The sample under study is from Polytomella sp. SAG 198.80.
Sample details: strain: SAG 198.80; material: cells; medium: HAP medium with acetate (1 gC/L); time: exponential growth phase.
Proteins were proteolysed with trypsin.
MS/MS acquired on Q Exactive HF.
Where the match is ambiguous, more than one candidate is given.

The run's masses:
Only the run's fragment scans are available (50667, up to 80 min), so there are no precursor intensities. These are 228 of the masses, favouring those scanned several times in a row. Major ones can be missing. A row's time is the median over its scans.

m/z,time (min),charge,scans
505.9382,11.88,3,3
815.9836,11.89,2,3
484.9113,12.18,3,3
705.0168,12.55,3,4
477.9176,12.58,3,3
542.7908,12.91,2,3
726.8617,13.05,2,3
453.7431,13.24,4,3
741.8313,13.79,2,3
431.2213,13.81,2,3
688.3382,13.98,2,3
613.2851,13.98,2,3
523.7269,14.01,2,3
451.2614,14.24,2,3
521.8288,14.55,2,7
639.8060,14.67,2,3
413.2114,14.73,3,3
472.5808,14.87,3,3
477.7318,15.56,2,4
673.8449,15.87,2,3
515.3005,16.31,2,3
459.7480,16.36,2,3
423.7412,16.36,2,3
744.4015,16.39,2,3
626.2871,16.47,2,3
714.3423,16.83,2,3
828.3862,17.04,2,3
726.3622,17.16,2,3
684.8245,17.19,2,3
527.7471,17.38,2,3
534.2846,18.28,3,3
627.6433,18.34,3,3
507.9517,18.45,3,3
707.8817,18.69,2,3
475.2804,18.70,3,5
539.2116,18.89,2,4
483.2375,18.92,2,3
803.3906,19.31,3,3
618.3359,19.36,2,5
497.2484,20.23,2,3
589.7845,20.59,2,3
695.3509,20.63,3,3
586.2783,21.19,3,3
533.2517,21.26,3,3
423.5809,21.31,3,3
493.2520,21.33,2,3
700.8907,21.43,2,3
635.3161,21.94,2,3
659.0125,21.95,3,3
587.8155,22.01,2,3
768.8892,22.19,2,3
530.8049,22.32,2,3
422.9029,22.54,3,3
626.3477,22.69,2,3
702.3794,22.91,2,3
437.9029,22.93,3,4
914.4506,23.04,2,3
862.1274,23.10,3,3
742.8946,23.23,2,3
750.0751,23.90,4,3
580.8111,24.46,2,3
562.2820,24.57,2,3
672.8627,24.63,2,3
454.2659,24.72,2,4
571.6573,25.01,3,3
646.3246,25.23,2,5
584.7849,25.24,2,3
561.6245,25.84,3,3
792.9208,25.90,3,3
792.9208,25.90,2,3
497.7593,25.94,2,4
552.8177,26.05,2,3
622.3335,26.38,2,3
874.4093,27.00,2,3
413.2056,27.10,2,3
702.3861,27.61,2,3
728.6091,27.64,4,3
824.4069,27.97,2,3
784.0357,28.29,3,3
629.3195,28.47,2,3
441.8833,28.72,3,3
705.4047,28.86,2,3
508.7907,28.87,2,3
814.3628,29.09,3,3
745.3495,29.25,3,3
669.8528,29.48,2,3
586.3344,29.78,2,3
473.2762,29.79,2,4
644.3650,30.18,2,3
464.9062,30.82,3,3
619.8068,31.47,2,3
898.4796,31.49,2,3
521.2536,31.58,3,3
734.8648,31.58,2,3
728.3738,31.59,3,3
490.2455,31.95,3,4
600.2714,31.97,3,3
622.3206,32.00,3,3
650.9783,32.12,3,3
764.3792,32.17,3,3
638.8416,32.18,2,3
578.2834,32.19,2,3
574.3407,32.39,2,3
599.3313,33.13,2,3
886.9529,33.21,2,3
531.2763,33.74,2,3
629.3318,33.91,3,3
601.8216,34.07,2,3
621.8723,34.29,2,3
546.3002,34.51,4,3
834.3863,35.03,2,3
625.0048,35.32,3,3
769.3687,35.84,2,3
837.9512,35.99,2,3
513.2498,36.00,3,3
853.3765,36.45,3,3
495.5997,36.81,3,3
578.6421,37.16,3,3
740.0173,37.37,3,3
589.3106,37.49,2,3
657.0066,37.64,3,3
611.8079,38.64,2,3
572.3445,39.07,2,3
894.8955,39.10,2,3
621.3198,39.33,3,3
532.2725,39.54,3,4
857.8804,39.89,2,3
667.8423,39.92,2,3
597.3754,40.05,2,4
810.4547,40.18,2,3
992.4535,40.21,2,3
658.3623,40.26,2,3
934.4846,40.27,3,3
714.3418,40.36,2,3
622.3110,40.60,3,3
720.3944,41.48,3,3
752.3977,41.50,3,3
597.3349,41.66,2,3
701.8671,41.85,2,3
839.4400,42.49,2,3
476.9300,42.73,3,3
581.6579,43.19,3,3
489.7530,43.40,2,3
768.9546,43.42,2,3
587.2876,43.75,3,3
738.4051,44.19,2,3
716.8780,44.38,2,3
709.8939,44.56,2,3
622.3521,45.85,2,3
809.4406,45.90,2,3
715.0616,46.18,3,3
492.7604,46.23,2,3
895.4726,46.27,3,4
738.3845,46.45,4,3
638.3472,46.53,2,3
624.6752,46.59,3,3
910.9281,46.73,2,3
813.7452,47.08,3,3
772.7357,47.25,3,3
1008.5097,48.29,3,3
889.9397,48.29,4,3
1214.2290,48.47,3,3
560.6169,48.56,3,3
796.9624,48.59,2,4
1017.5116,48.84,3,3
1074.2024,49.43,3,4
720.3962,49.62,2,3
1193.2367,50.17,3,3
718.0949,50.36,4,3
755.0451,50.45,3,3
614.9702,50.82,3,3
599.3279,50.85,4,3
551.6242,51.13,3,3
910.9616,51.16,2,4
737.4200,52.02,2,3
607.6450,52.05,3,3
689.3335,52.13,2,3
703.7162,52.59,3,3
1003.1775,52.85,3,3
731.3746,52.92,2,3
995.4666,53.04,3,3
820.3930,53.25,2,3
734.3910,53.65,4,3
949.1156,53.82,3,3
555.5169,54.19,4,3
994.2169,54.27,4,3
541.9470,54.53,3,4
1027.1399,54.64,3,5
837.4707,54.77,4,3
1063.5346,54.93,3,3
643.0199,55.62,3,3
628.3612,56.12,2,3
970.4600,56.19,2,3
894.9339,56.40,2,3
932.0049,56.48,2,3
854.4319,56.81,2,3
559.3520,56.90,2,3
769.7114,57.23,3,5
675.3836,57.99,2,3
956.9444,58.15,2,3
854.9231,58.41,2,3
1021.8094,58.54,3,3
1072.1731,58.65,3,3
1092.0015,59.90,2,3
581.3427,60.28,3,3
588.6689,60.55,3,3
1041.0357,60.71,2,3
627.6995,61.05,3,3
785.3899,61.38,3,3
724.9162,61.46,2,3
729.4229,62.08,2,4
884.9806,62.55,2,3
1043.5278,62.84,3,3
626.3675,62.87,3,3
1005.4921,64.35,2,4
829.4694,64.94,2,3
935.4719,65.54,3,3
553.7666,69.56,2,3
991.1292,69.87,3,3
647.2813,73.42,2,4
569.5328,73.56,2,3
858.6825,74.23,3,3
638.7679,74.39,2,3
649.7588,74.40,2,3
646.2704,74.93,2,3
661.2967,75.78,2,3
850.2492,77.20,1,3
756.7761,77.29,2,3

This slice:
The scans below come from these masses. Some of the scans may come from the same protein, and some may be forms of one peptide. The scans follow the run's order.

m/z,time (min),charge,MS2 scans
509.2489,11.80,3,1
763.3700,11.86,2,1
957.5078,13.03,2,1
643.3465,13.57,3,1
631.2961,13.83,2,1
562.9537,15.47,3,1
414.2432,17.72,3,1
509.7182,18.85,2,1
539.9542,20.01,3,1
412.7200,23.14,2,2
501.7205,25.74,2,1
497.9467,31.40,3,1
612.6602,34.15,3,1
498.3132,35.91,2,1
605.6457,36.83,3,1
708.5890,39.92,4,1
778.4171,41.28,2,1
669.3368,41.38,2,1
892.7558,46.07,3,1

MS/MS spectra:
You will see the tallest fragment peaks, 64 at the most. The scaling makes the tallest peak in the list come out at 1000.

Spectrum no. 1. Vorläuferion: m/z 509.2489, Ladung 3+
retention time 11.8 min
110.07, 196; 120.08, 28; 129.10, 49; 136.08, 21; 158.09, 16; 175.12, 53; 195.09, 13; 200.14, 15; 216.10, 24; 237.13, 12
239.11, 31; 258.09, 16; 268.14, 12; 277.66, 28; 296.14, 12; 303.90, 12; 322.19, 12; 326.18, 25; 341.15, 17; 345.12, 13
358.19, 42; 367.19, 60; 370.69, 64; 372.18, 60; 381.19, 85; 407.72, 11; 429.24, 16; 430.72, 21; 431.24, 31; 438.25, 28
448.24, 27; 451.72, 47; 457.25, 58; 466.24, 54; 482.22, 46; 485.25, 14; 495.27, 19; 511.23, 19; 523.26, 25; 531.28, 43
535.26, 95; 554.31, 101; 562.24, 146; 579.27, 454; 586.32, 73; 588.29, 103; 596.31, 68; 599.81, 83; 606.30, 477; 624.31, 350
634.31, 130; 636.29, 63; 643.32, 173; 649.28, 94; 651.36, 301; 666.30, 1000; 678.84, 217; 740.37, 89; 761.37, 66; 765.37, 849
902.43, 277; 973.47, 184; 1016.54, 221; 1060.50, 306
Fragment annotation: 175.12 -> y1; 322.19 -> y2; 482.22 -> y3; 579.27 -> y4; 666.30 -> y5; 765.37 -> y6; 902.43 -> y7; 451.72 -> y7++; 973.47 -> y8; 1060.50 -> y9; 239.11 -> b2; 466.24 -> b4; 624.31 -> b6; 761.37 -> b7; 381.19 -> b7++; 430.72 -> b8++; 158.09 -> y1-NH3; 562.24 -> y4-NH3; 535.26 -> b5-H2O; 268.14 -> b5-H2O++; 606.30 -> b6-H2O; 372.18 -> b7-H2O++; 438.25 -> a4; 596.31 -> a6; 216.10 -> int TN; 237.13 -> int HV; 258.09 -> int PC[+57.0215]; 296.14 -> int SAH; 345.12 -> int SPC[+57.0215]; 110.07 -> H immonium; 120.08 -> F immonium
Possible identities:
* HTNISAHVSPC[+57.0215]FR (prob. 0.99)
Protein: Small ribosomal subunit protein uS17 N-terminal domain-containing protein (PPAR00522_LOCUS7061, A0A7S0UW42, Polytomella parva)

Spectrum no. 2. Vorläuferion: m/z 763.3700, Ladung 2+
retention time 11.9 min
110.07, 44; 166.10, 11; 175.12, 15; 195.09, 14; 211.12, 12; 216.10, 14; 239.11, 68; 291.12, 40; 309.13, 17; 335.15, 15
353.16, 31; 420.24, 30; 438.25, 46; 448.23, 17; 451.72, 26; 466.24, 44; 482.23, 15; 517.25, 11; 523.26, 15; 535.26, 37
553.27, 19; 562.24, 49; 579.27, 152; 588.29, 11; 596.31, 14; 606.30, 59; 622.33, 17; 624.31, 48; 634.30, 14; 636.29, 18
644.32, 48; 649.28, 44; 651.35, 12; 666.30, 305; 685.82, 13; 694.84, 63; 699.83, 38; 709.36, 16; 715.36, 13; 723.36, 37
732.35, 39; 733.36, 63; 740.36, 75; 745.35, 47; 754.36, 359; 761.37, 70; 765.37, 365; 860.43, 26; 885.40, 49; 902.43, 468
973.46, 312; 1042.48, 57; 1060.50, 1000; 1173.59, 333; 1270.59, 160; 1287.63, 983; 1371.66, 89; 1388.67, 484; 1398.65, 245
The same neutral mass as scan 1, at another charge and at about the same time. Recurring here: that scan's y1, y4, y5, y6, y7, y7++, y8 and y9.
Fragment annotation: 175.12 -> y1; 579.27 -> y4; 666.30 -> y5; 765.37 -> y6; 902.43 -> y7; 451.72 -> y7++; 973.46 -> y8; 1060.50 -> y9; 1173.59 -> y10; 1287.63 -> y11; 644.32 -> y11++; 1388.67 -> y12; 694.84 -> y12++; 239.11 -> b2; 353.16 -> b3; 466.24 -> b4; 553.27 -> b5; 624.31 -> b6; 761.37 -> b7; 860.43 -> b8; 562.24 -> y4-NH3; 649.28 -> y5-NH3; 885.40 -> y7-NH3; 1042.48 -> y9-H2O; 1270.59 -> y11-NH3; 1371.66 -> y12-NH3; 335.15 -> b3-H2O; 448.23 -> b4-H2O; 535.26 -> b5-H2O; 606.30 -> b6-H2O; 211.12 -> a2; 438.25 -> a4; 596.31 -> a6; 754.36 -> prec-H2O++; 216.10 -> int TN; 110.07 -> H immonium
Possible identities:
* HTNISAHVSPC[+57.0215]FR (prob. 0.99)
Protein: Small ribosomal subunit protein uS17 N-terminal domain-containing protein (PPAR00522_LOCUS7061, A0A7S0UW42, Polytomella parva)

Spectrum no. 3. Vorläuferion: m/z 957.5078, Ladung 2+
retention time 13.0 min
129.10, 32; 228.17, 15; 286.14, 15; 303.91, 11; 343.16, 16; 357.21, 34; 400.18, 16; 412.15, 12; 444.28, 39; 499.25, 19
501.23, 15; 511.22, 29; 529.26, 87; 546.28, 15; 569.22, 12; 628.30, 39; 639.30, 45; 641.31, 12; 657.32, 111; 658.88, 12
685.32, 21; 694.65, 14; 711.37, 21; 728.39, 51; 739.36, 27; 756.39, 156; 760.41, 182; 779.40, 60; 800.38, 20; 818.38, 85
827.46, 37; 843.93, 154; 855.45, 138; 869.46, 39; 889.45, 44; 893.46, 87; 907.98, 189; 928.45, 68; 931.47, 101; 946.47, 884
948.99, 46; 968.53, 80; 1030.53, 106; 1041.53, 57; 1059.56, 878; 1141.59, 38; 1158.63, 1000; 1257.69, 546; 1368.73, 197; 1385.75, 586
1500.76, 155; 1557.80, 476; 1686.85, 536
Fragment annotation: 444.28 -> y4; 760.41 -> y6; 889.45 -> y7; 946.47 -> y8; 1059.56 -> y9; 1158.63 -> y10; 1257.69 -> y11; 1385.75 -> y12; 1500.76 -> y13; 1557.80 -> y14; 779.40 -> y14++; 1686.85 -> y15; 843.93 -> y15++; 907.98 -> y16++; 228.17 -> b2; 357.21 -> b3; 529.26 -> b5; 657.32 -> b6; 756.39 -> b7; 855.45 -> b8; 968.53 -> b9; 129.10 -> y1-H2O; 928.45 -> y8-H2O; 1041.53 -> y9-H2O; 1141.59 -> y10-NH3; 1368.73 -> y12-NH3; 639.30 -> b6-H2O; 739.36 -> b7-NH3; 728.39 -> a7; 827.46 -> a8; 948.99 -> prec-NH3++; 343.16 -> int DQV; 400.18 -> int GDQV
Possible identities:
* VKEGDQVVIGEC[+57.0215]RPLSK (prob. 0.99)
Protein: Small ribosomal subunit protein uS17 N-terminal domain-containing protein (PPAR00522_LOCUS7061, A0A7S0UW42, Polytomella parva)

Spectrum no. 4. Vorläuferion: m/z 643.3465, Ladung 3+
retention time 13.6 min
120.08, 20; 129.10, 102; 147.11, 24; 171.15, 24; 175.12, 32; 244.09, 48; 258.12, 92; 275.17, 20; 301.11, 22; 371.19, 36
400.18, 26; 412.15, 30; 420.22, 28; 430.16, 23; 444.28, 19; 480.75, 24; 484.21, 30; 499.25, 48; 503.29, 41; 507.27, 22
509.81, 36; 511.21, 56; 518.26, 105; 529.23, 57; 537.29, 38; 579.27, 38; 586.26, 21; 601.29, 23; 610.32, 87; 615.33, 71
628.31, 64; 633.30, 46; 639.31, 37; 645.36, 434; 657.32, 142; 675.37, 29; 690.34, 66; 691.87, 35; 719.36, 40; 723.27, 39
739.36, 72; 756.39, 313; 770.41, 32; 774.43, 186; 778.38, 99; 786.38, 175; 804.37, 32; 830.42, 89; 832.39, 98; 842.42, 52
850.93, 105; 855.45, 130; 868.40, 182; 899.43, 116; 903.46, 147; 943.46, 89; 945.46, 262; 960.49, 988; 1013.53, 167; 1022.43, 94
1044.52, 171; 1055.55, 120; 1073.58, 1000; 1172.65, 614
Relative to scan 3, this peptide measures about 14.02 Da heavier. Recurring here: that scan's b6, b7, b8 and y4. Moved by the same mass: that scan's y6 to 774.43, y7 to 903.46, y8 to 960.49, y9 to 1073.58, y10 to 1172.65.
Fragment annotation: 147.11 -> y1; 444.28 -> y4; 774.43 -> y6; 903.46 -> y7; 960.49 -> y8; 480.75 -> y8++; 1073.58 -> y9; 537.29 -> y9++; 1172.65 -> y10; 850.93 -> y15++; 657.32 -> b6; 756.39 -> b7; 855.45 -> b8; 129.10 -> y1-H2O; 943.46 -> y8-NH3; 1055.55 -> y9-H2O; 691.87 -> y12-NH3++; 842.42 -> y15-NH3++; 639.31 -> b6-H2O; 739.36 -> b7-NH3; 244.09 -> int DQ; 301.11 -> int GDQ; 400.18 -> int GDQV; 430.16 -> int EGDQ
Possible identities:
* VKEGDQVVIGEC[+57.0215]R[+14.0157]PLSK (prob. 0.90)
Protein: Small ribosomal subunit protein uS17 N-terminal domain-containing protein (PPAR00522_LOCUS7061, A0A7S0UW42, Polytomella parva)

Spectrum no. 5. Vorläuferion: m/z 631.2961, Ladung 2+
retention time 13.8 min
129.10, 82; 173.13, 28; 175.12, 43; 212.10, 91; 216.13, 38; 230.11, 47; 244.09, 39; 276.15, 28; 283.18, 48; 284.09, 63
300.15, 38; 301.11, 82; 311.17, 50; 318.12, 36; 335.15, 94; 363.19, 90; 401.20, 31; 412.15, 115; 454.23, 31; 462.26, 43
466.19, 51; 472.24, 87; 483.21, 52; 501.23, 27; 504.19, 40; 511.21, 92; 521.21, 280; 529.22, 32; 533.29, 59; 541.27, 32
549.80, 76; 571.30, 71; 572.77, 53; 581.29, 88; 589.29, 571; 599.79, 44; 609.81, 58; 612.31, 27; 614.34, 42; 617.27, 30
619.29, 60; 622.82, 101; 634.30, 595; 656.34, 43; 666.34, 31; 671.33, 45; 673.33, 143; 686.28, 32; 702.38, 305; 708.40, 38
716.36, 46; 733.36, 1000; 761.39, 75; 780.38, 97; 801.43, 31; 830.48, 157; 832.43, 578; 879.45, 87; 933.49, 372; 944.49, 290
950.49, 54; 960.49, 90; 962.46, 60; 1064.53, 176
Fragment annotation: 175.12 -> y1; 335.15 -> y2; 521.21 -> y4; 634.30 -> y5; 733.36 -> y6; 832.43 -> y7; 960.49 -> y8; 529.22 -> b5; 318.12 -> y2-NH3; 504.19 -> y4-NH3; 617.27 -> y5-NH3; 472.24 -> y8-NH3++; 284.09 -> b3-H2O; 412.15 -> b4-H2O; 511.21 -> b5-H2O; 780.38 -> b8-H2O; 501.23 -> a5; 244.09 -> int DQ; 300.15 -> int IGE; 301.11 -> int GDQ
Possible identities:
* EGDQVVIGEC[+57.0215]R (prob. 0.99)
Protein: Small ribosomal subunit protein uS17 N-terminal domain-containing protein (PPAR00522_LOCUS7061, A0A7S0UW42, Polytomella parva)

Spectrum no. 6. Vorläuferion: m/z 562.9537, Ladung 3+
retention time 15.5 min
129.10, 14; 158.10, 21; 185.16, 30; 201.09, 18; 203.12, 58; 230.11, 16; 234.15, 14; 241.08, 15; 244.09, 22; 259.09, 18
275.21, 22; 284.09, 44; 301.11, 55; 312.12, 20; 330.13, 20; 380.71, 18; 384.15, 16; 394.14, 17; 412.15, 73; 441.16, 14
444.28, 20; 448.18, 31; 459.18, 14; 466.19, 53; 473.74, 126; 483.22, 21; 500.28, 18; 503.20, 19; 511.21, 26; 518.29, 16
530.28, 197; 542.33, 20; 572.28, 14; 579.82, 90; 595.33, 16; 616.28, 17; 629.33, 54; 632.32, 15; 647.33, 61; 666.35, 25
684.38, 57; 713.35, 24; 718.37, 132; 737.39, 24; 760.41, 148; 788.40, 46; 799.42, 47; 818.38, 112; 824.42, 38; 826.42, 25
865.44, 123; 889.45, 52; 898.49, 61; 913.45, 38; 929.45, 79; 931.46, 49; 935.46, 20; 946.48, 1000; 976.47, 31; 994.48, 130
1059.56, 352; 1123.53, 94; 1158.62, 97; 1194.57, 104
Relative to scan 3, this peptide measures about 227.16 Da lighter. The peaks in common include that scan's y4, y6, y7, y8 and y9.
Fragment annotation: 234.15 -> y2; 444.28 -> y4; 760.41 -> y6; 380.71 -> y6++; 889.45 -> y7; 946.48 -> y8; 473.74 -> y8++; 1059.56 -> y9; 530.28 -> y9++; 579.82 -> y10++; 129.10 -> y1-H2O; 929.45 -> y8-NH3; 684.38 -> y12-H2O++; 284.09 -> b3-H2O; 412.15 -> b4-H2O; 244.09 -> int DQ; 301.11 -> int GDQ; 503.20 -> int GEC[+57.0215]R
Possible identities:
* EGDQVVIGEC[+57.0215]RPLSK (prob. 0.99)
Protein: Small ribosomal subunit protein uS17 N-terminal domain-containing protein (PPAR00522_LOCUS7061, A0A7S0UW42, Polytomella parva)

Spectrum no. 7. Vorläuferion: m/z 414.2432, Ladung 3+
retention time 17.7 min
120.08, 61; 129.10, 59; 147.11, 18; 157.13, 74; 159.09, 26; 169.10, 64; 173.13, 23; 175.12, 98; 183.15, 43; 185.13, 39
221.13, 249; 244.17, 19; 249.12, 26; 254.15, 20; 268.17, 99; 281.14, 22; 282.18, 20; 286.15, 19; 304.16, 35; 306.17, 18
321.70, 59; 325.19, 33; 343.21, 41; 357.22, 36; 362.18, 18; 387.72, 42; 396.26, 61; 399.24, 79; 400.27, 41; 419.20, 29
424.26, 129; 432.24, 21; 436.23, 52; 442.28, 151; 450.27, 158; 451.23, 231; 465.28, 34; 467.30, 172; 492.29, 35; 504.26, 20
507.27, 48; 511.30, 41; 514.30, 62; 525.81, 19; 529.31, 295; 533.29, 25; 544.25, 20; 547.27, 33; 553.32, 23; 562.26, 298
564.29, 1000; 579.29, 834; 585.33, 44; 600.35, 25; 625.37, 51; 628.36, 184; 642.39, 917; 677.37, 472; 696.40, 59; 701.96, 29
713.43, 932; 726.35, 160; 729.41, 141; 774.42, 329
Fragment annotation: 175.12 -> y1; 436.23 -> y3; 507.27 -> y4; 564.29 -> y5; 677.37 -> y6; 774.42 -> y7; 387.72 -> y7++; 467.30 -> b5; 419.20 -> y3-NH3; 450.27 -> b5-NH3; 268.17 -> int PAV; 396.26 -> int KPAV; 120.08 -> F immonium
Possible identities:
* AKPAVPLGANFR (prob. 0.99)
Protein: glucose-1-phosphate adenylyltransferase (PPAR00522_LOCUS19356, A0A7S0VIV1, Polytomella parva)

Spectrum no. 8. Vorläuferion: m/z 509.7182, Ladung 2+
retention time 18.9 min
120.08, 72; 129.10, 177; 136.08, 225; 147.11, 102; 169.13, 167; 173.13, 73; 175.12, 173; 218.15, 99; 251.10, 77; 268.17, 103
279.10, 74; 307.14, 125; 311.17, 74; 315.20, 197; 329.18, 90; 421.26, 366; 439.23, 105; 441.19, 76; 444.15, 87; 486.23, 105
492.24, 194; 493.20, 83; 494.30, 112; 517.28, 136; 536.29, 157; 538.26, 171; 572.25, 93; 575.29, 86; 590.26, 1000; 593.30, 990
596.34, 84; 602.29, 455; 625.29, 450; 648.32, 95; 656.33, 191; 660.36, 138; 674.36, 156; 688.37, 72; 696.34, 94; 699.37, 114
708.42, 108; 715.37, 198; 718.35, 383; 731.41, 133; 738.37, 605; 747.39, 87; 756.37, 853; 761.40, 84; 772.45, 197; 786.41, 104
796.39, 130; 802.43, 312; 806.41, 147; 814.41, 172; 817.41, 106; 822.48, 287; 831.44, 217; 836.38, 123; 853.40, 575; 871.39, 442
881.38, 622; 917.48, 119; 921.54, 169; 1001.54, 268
Fragment annotation: 175.12 -> y1; 421.26 -> y3; 536.29 -> y4; 593.30 -> y5; 756.37 -> y6; 871.39 -> y7; 575.29 -> y5-H2O; 120.08 -> F immonium; 136.08 -> Y immonium
Possible identities:
* M[+15.9949]DYGDFVR (prob. 0.99)
Protein: glucose-1-phosphate adenylyltransferase (PPAR00522_LOCUS19356, A0A7S0VIV1, Polytomella parva)

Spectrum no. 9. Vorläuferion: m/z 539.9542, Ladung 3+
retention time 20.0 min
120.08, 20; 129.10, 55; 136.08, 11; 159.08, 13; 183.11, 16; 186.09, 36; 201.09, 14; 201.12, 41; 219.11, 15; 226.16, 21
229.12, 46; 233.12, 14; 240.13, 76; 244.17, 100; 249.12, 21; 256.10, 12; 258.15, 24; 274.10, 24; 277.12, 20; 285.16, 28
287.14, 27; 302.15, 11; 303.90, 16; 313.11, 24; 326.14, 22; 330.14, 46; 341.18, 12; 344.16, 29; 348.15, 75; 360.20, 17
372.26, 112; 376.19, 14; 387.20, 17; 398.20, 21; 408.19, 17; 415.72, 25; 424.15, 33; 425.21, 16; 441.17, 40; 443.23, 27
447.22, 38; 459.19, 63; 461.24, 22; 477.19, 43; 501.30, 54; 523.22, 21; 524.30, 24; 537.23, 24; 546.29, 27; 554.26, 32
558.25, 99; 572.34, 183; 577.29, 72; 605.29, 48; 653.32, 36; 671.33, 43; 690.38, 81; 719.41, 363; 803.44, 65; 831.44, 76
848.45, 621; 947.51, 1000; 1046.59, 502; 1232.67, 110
Fragment annotation: 244.17 -> y2; 372.26 -> y3; 501.30 -> y4; 572.34 -> y5; 719.41 -> y6; 360.20 -> y6++; 848.45 -> y7; 947.51 -> y8; 1046.59 -> y9; 229.12 -> b2; 671.33 -> b7; 129.10 -> y1-H2O; 226.16 -> y2-H2O; 415.72 -> y7-H2O++; 554.26 -> b6-H2O; 653.32 -> b7-H2O; 201.12 -> a2; 258.15 -> a3; 159.08 -> int GT; 186.09 -> int GQ; 201.09 -> int AE; 219.11 -> int FA; 249.12 -> int EF-CO; 274.10 -> int DGT; 277.12 -> int EF; 285.16 -> int GQV; 287.14 -> int TGQ; 330.14 -> int EFA-H2O; 344.16 -> int GTGQ; 348.15 -> int EFA; 477.19 -> int EFAE; 120.08 -> F immonium
Possible identities:
* IDGTGQVVEFAEKPK (prob. 0.99)
Protein: glucose-1-phosphate adenylyltransferase (PPAR00522_LOCUS19356, A0A7S0VIV1, Polytomella parva)

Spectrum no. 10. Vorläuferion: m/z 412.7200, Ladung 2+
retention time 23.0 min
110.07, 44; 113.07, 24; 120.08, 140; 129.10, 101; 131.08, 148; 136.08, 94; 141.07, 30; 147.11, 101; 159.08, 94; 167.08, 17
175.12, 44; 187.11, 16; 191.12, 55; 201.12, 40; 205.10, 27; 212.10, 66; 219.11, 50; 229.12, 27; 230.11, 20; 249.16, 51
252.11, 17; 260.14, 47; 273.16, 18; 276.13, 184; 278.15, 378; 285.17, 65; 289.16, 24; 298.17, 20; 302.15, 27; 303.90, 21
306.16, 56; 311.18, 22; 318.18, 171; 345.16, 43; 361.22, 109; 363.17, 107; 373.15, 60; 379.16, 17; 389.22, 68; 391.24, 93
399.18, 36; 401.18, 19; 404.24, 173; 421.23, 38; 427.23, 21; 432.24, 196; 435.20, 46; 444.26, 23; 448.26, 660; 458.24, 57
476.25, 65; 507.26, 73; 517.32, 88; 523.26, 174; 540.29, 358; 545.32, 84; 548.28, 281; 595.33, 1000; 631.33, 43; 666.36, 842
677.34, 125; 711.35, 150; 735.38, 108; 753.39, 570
Fragment annotation: 147.11 -> y1; 278.15 -> y2; 391.24 -> y3; 448.26 -> y4; 595.33 -> y5; 298.17 -> y5++; 666.36 -> y6; 753.39 -> y7; 159.08 -> b2; 230.11 -> b3; 129.10 -> y1-H2O; 260.14 -> y2-H2O; 735.38 -> y7-H2O; 141.07 -> b2-H2O; 212.10 -> b3-H2O; 131.08 -> a2; 191.12 -> int AF-CO; 205.10 -> int FG; 219.11 -> int AF; 276.13 -> int AFG; 302.15 -> int GLM; 318.18 -> int FGL; 363.17 -> int SAFG; 389.22 -> int AFGL; 120.08 -> F immonium
Possible identities:
* ASAFGLMK (prob. 0.99)
Protein: glucose-1-phosphate adenylyltransferase (PPAR00522_LOCUS19356, A0A7S0VIV1, Polytomella parva)

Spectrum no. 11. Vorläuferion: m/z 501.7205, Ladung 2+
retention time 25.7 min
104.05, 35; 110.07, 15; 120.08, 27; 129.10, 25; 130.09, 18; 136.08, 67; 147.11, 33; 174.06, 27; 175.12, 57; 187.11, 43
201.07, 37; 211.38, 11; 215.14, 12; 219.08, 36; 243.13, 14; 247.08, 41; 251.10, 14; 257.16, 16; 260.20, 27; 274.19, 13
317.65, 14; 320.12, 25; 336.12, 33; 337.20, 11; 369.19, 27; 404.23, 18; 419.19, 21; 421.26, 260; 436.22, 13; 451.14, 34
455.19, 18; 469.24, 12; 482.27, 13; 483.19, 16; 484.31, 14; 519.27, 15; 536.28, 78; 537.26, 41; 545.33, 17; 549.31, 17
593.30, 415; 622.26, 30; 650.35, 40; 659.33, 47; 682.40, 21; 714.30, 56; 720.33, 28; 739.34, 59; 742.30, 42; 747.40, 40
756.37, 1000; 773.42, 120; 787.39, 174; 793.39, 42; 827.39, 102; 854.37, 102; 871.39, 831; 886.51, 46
Against scan 8, the neutral mass is about 16.00 Da lighter. Shared peaks include scan 8's y1, y3, y4, y5, y6 and y7.
Fragment annotation: 175.12 -> y1; 274.19 -> y2; 421.26 -> y3; 536.28 -> y4; 593.30 -> y5; 756.37 -> y6; 871.39 -> y7; 247.08 -> b2; 257.16 -> y2-NH3; 404.23 -> y3-NH3; 739.34 -> y6-NH3; 854.37 -> y7-NH3; 219.08 -> a2; 320.12 -> int GDF; 336.12 -> int DYG; 419.19 -> int GDFV; 451.14 -> int DYGD; 483.19 -> int YGDF; 104.05 -> M immonium; 120.08 -> F immonium; 136.08 -> Y immonium
Possible identities:
* MDYGDFVR (prob. 0.99)
Protein: glucose-1-phosphate adenylyltransferase (PPAR00522_LOCUS19356, A0A7S0VIV1, Polytomella parva)

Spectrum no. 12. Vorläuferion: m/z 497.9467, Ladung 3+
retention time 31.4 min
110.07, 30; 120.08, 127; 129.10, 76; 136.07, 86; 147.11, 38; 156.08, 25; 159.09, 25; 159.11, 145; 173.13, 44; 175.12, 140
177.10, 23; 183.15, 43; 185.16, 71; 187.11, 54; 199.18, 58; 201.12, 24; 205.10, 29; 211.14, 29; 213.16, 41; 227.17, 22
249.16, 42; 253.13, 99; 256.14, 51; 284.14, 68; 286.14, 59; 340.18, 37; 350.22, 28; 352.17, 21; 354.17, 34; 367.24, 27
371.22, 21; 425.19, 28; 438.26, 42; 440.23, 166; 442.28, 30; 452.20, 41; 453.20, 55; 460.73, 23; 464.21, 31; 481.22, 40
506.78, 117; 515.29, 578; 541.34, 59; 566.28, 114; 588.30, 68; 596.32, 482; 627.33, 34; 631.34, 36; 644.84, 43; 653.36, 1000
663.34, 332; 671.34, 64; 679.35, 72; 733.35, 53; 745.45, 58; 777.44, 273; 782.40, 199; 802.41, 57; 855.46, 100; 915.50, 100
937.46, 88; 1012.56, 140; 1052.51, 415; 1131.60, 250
Fragment annotation: 175.12 -> y1; 663.34 -> y5; 515.29 -> y8++; 653.36 -> y10++; 187.11 -> b2; 802.41 -> y6-NH3; 915.50 -> y7-NH3; 1012.56 -> y8-NH3; 506.78 -> y8-NH3++; 588.30 -> y9-NH3++; 159.11 -> a2; 183.15 -> int PL-CO; 185.16 -> int VL-CO; 211.14 -> int PL; 213.16 -> int VL; 367.24 -> int PLR; 136.07 -> Y immonium
Possible identities:
* SVLYPLRPIYDR (prob. 0.90)
Protein: EF hand associated type-2 domain-containing protein (PPAR00522_LOCUS16988, A0A7S0YKH0, Polytomella parva)

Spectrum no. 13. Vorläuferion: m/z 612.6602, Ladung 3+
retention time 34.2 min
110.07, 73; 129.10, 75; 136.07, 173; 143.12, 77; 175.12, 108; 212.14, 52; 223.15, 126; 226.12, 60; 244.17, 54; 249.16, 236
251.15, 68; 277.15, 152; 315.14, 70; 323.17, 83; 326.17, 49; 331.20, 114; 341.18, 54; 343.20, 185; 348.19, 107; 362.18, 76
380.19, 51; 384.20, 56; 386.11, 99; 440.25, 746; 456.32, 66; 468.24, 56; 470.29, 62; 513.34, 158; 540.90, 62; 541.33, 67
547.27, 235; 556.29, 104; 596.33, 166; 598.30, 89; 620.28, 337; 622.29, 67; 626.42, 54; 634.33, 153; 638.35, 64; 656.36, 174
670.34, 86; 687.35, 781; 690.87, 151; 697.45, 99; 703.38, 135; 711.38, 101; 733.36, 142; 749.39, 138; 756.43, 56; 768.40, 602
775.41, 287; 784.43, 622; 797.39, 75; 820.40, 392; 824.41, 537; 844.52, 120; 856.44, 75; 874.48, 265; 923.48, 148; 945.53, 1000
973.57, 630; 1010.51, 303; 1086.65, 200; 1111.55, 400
Fragment annotation: 175.12 -> y1; 687.35 -> y5; 824.41 -> y6; 923.48 -> y7; 1010.51 -> y8; 1111.55 -> y9; 556.29 -> y9++; 634.33 -> y11++; 690.87 -> y12++; 143.12 -> a2; 110.07 -> H immonium
Possible identities:
* GLEGVIGVTSVHPTWQR (prob. 0.99)
Protein: GST C-terminal domain-containing protein (PPAR00522_LOCUS15399, A0A7S0VA80, Polytomella parva)

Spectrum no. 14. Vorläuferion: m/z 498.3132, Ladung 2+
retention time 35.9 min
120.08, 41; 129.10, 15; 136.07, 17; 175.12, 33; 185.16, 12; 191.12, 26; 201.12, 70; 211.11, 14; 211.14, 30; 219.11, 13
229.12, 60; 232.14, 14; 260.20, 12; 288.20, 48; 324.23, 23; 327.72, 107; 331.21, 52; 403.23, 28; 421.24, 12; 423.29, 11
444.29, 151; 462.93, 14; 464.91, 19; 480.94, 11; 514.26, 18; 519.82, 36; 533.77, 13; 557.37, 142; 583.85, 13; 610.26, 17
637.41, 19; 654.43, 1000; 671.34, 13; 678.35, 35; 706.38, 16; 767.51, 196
Fragment annotation: 175.12 -> y1; 232.14 -> y2; 331.21 -> y3; 444.29 -> y4; 557.37 -> y5; 654.43 -> y6; 327.72 -> y6++; 767.51 -> y7; 229.12 -> b2; 637.41 -> y6-NH3; 211.11 -> b2-H2O; 421.24 -> b4-H2O; 201.12 -> a2; 211.14 -> int LP; 324.23 -> int LPL; 423.29 -> int VLPL
Possible identities:
* EVLPLIVGR (prob. 0.99)
Protein: Uncharacterized protein (PPAR00522_LOCUS19097, A0A7S0VJD0, Polytomella parva)

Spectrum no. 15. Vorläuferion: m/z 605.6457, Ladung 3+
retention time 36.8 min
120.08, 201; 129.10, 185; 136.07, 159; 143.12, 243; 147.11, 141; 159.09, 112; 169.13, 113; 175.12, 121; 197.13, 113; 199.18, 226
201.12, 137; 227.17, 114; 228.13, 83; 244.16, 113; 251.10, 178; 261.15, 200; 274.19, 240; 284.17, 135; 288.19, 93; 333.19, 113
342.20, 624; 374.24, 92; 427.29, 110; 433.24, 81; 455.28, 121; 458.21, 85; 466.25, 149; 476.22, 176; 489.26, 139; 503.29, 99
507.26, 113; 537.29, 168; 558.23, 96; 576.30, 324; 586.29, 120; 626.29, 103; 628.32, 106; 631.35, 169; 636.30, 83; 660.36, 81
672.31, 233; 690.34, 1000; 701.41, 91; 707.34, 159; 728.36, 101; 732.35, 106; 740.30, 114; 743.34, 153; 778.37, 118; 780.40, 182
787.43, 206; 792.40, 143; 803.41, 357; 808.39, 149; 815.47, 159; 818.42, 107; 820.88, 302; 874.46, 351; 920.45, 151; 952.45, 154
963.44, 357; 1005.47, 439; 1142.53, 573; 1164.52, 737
Fragment annotation: 147.11 -> y1; 261.15 -> y2; 374.24 -> y3; 489.26 -> y4; 576.30 -> y5; 690.34 -> y6; 803.41 -> y7; 963.44 -> y8; 1164.52 -> y10; 227.17 -> b2; 342.20 -> b3; 455.28 -> b4; 129.10 -> y1-H2O; 672.31 -> y12-NH3++; 728.36 -> y13-H2O++; 199.18 -> a2; 427.29 -> a4; 558.23 -> int PVSNC[+57.0215]
Possible identities:
* LIDIPVSNC[+57.0215]LNSDINK (prob. 0.99)
Protein: glucose-1-phosphate adenylyltransferase (PPAR00522_LOCUS19356, A0A7S0VIV1, Polytomella parva)

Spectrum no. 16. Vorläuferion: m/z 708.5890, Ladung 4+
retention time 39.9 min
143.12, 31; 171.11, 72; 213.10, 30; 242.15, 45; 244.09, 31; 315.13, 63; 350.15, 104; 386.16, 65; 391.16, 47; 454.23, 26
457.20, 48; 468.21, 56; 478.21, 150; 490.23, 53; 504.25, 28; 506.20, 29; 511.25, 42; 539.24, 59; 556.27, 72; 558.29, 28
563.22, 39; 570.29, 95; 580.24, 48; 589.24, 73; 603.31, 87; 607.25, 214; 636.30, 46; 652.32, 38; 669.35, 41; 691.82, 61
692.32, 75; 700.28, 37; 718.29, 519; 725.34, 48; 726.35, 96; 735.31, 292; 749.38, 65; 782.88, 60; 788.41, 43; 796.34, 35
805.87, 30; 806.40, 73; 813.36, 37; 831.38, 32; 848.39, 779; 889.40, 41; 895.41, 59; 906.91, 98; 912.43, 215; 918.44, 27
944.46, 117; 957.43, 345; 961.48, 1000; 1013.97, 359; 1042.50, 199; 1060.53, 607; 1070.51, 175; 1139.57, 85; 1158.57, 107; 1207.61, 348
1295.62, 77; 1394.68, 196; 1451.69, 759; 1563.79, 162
Fragment annotation: 511.25 -> y8++; 603.31 -> y10++; 1563.79 -> y14; 912.43 -> y16++; 386.16 -> b4; 1013.97 -> b19++; 788.41 -> y6-NH3
Possible identities:
* AAENLSHWVMEAESAALSEFQIQNR (prob. 0.90)
Protein: Uncharacterized protein (PPAR00522_LOCUS13255, A0A7S0YID0, Polytomella parva)

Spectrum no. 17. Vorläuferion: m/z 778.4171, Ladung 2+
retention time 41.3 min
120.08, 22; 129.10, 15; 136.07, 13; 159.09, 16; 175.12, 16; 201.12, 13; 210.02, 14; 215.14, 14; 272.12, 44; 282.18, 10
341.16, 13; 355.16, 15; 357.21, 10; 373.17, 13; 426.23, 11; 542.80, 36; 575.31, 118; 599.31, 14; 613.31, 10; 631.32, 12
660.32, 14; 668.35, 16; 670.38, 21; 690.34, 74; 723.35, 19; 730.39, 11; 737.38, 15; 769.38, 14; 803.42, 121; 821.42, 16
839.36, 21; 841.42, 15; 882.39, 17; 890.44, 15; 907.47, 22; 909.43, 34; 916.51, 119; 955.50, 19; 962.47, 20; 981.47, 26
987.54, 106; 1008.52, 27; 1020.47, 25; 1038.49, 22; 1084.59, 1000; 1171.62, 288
Fragment annotation: 175.12 -> y1; 575.31 -> y5; 690.34 -> y6; 803.42 -> y7; 916.51 -> y8; 987.54 -> y9; 1084.59 -> y10; 542.80 -> y10++; 1171.62 -> y11; 272.12 -> b3; 129.10 -> a2; 201.12 -> int LS; 282.18 -> int PAI; 373.17 -> int GDLS
Possible identities:
* VGDLSPAILDASLER (prob. 0.99)
Protein: Uncharacterized protein (PPAR00522_LOCUS10437, A0A7S0YDG7, Polytomella parva)

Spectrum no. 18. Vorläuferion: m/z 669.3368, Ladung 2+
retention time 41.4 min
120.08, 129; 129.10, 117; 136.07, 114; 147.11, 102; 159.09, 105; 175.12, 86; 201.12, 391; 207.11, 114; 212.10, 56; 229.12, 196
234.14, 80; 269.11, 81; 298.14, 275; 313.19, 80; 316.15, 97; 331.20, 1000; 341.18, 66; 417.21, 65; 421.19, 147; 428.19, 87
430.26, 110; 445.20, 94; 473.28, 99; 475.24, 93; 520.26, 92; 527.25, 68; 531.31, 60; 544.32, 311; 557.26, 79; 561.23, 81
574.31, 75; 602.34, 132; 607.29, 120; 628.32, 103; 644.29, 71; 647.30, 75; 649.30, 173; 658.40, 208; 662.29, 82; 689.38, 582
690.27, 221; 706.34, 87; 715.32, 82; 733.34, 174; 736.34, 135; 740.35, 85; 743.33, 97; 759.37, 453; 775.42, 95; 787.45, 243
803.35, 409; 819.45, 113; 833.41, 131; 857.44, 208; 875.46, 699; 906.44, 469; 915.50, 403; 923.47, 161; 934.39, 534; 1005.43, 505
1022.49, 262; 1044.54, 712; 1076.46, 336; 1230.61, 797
Fragment annotation: 147.11 -> y1; 234.14 -> y2; 331.20 -> y3; 430.26 -> y4; 531.31 -> y5; 602.34 -> y6; 689.38 -> y7; 875.46 -> y8; 229.12 -> b2; 316.15 -> b3; 129.10 -> y1-H2O; 313.19 -> y3-H2O; 298.14 -> b3-H2O; 445.20 -> b4-H2O; 201.12 -> a2; 120.08 -> F immonium; 159.09 -> W immonium
Possible identities:
* DLSFWSATVPSK (prob. 0.99)
Protein: Nucleoplasmin-like domain-containing protein (PPAR00522_LOCUS3408, A0A7S0USL2, Polytomella parva)

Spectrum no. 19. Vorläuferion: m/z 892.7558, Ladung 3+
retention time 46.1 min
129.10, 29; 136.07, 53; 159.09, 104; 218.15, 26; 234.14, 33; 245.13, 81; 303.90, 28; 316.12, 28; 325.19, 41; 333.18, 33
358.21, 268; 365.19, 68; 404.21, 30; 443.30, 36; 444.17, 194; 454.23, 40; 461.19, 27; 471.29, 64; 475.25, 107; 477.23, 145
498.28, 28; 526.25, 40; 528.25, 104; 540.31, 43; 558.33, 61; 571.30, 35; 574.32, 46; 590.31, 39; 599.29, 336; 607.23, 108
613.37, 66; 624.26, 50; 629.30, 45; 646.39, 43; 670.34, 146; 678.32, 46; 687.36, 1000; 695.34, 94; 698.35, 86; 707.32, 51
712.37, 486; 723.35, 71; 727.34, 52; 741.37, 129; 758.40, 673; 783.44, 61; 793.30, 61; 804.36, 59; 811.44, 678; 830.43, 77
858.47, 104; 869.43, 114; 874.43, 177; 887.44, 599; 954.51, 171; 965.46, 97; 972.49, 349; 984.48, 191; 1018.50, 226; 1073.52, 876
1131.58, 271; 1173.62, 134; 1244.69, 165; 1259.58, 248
Fragment annotation: 234.14 -> y2; 477.23 -> y4; 590.31 -> y5; 687.36 -> y6; 758.40 -> y7; 887.44 -> y8; 1073.52 -> y9; 1259.58 -> y10; 365.19 -> b3; 528.25 -> b4; 599.29 -> b5; 712.37 -> b6; 811.44 -> b7; 129.10 -> y1-H2O; 670.34 -> y6-NH3; 741.37 -> y7-NH3; 869.43 -> y8-H2O; 804.36 -> y13-NH3++; 695.34 -> b6-NH3; 571.30 -> a5; 783.44 -> a7; 316.12 -> int WE; 325.19 -> int PLN; 444.17 -> int PSGSD; 454.23 -> int PLNE; 607.23 -> int PSGSDY; 136.07 -> Y immonium; 159.09 -> W immonium
Possible identities:
* LNHYAIVPSGSDYWWEAPLNESK (prob. 0.99)
Protein: GST C-terminal domain-containing protein (PPAR00522_LOCUS15399, A0A7S0VA80, Polytomella parva)

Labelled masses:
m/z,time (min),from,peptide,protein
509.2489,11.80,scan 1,HTNISAHVSPC[+57.0215]FR,Small ribosomal subunit protein uS17 N-terminal domain-containing protein (A0A7S0UW42)
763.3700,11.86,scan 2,HTNISAHVSPC[+57.0215]FR,Small ribosomal subunit protein uS17 N-terminal domain-containing protein (A0A7S0UW42)
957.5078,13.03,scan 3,VKEGDQVVIGEC[+57.0215]RPLSK,Small ribosomal subunit protein uS17 N-terminal domain-containing protein (A0A7S0UW42)
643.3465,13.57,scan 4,VKEGDQVVIGEC[+57.0215]R[+14.0157]PLSK,Small ribosomal subunit protein uS17 N-terminal domain-containing protein (A0A7S0UW42)
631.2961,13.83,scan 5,EGDQVVIGEC[+57.0215]R,Small ribosomal subunit protein uS17 N-terminal domain-containing protein (A0A7S0UW42)
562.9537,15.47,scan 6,EGDQVVIGEC[+57.0215]RPLSK,Small ribosomal subunit protein uS17 N-terminal domain-containing protein (A0A7S0UW42)
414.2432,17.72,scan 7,AKPAVPLGANFR,glucose-1-phosphate adenylyltransferase (A0A7S0VIV1)
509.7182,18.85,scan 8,M[+15.9949]DYGDFVR,glucose-1-phosphate adenylyltransferase (A0A7S0VIV1)
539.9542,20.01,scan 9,IDGTGQVVEFAEKPK,glucose-1-phosphate adenylyltransferase (A0A7S0VIV1)
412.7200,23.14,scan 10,ASAFGLMK,glucose-1-phosphate adenylyltransferase (A0A7S0VIV1)
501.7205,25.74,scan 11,MDYGDFVR,glucose-1-phosphate adenylyltransferase (A0A7S0VIV1)
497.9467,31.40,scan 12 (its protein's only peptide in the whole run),SVLYPLRPIYDR,EF hand associated type-2 domain-containing protein (A0A7S0YKH0) (rests on one peptide)
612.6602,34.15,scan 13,GLEGVIGVTSVHPTWQR,GST C-terminal domain-containing protein (A0A7S0VA80)
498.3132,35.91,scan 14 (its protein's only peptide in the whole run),EVLPLIVGR,Uncharacterized protein (A0A7S0VJD0) (rests on one peptide)
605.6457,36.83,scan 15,LIDIPVSNC[+57.0215]LNSDINK,glucose-1-phosphate adenylyltransferase (A0A7S0VIV1)
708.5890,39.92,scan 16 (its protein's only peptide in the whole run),AAENLSHWVMEAESAALSEFQIQNR,Uncharacterized protein (A0A7S0YID0) (rests on one peptide)
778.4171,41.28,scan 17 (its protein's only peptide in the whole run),VGDLSPAILDASLER,Uncharacterized protein (A0A7S0YDG7) (rests on one peptide)
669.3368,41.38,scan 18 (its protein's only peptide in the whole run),DLSFWSATVPSK,Nucleoplasmin-like domain-containing protein (A0A7S0USL2) (rests on one peptide)
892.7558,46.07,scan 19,LNHYAIVPSGSDYWWEAPLNESK,GST C-terminal domain-containing protein (A0A7S0VA80)

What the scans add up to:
- Scans 1, 2, 3, 4, 5 and 6: 4 peptides of Small ribosomal subunit protein uS17 N-terminal domain-containing protein (PPAR00522_LOCUS7061, A0A7S0UW42, Polytomella parva). These scans cover residues 104-133 of its 156 residues.
- Scans 7, 8, 9, 10, 11 and 15: 5 peptides of glucose-1-phosphate adenylyltransferase (PPAR00522_LOCUS19356, A0A7S0VIV1, Polytomella parva). These scans cover residues 100-127, 215-222 and 243-265 of its 268 residues.
- Scans 13 and 19: 2 peptides of GST C-terminal domain-containing protein (PPAR00522_LOCUS15399, A0A7S0VA80, Polytomella parva). These scans cover residues 86-102 and 338-360 of its 360 residues.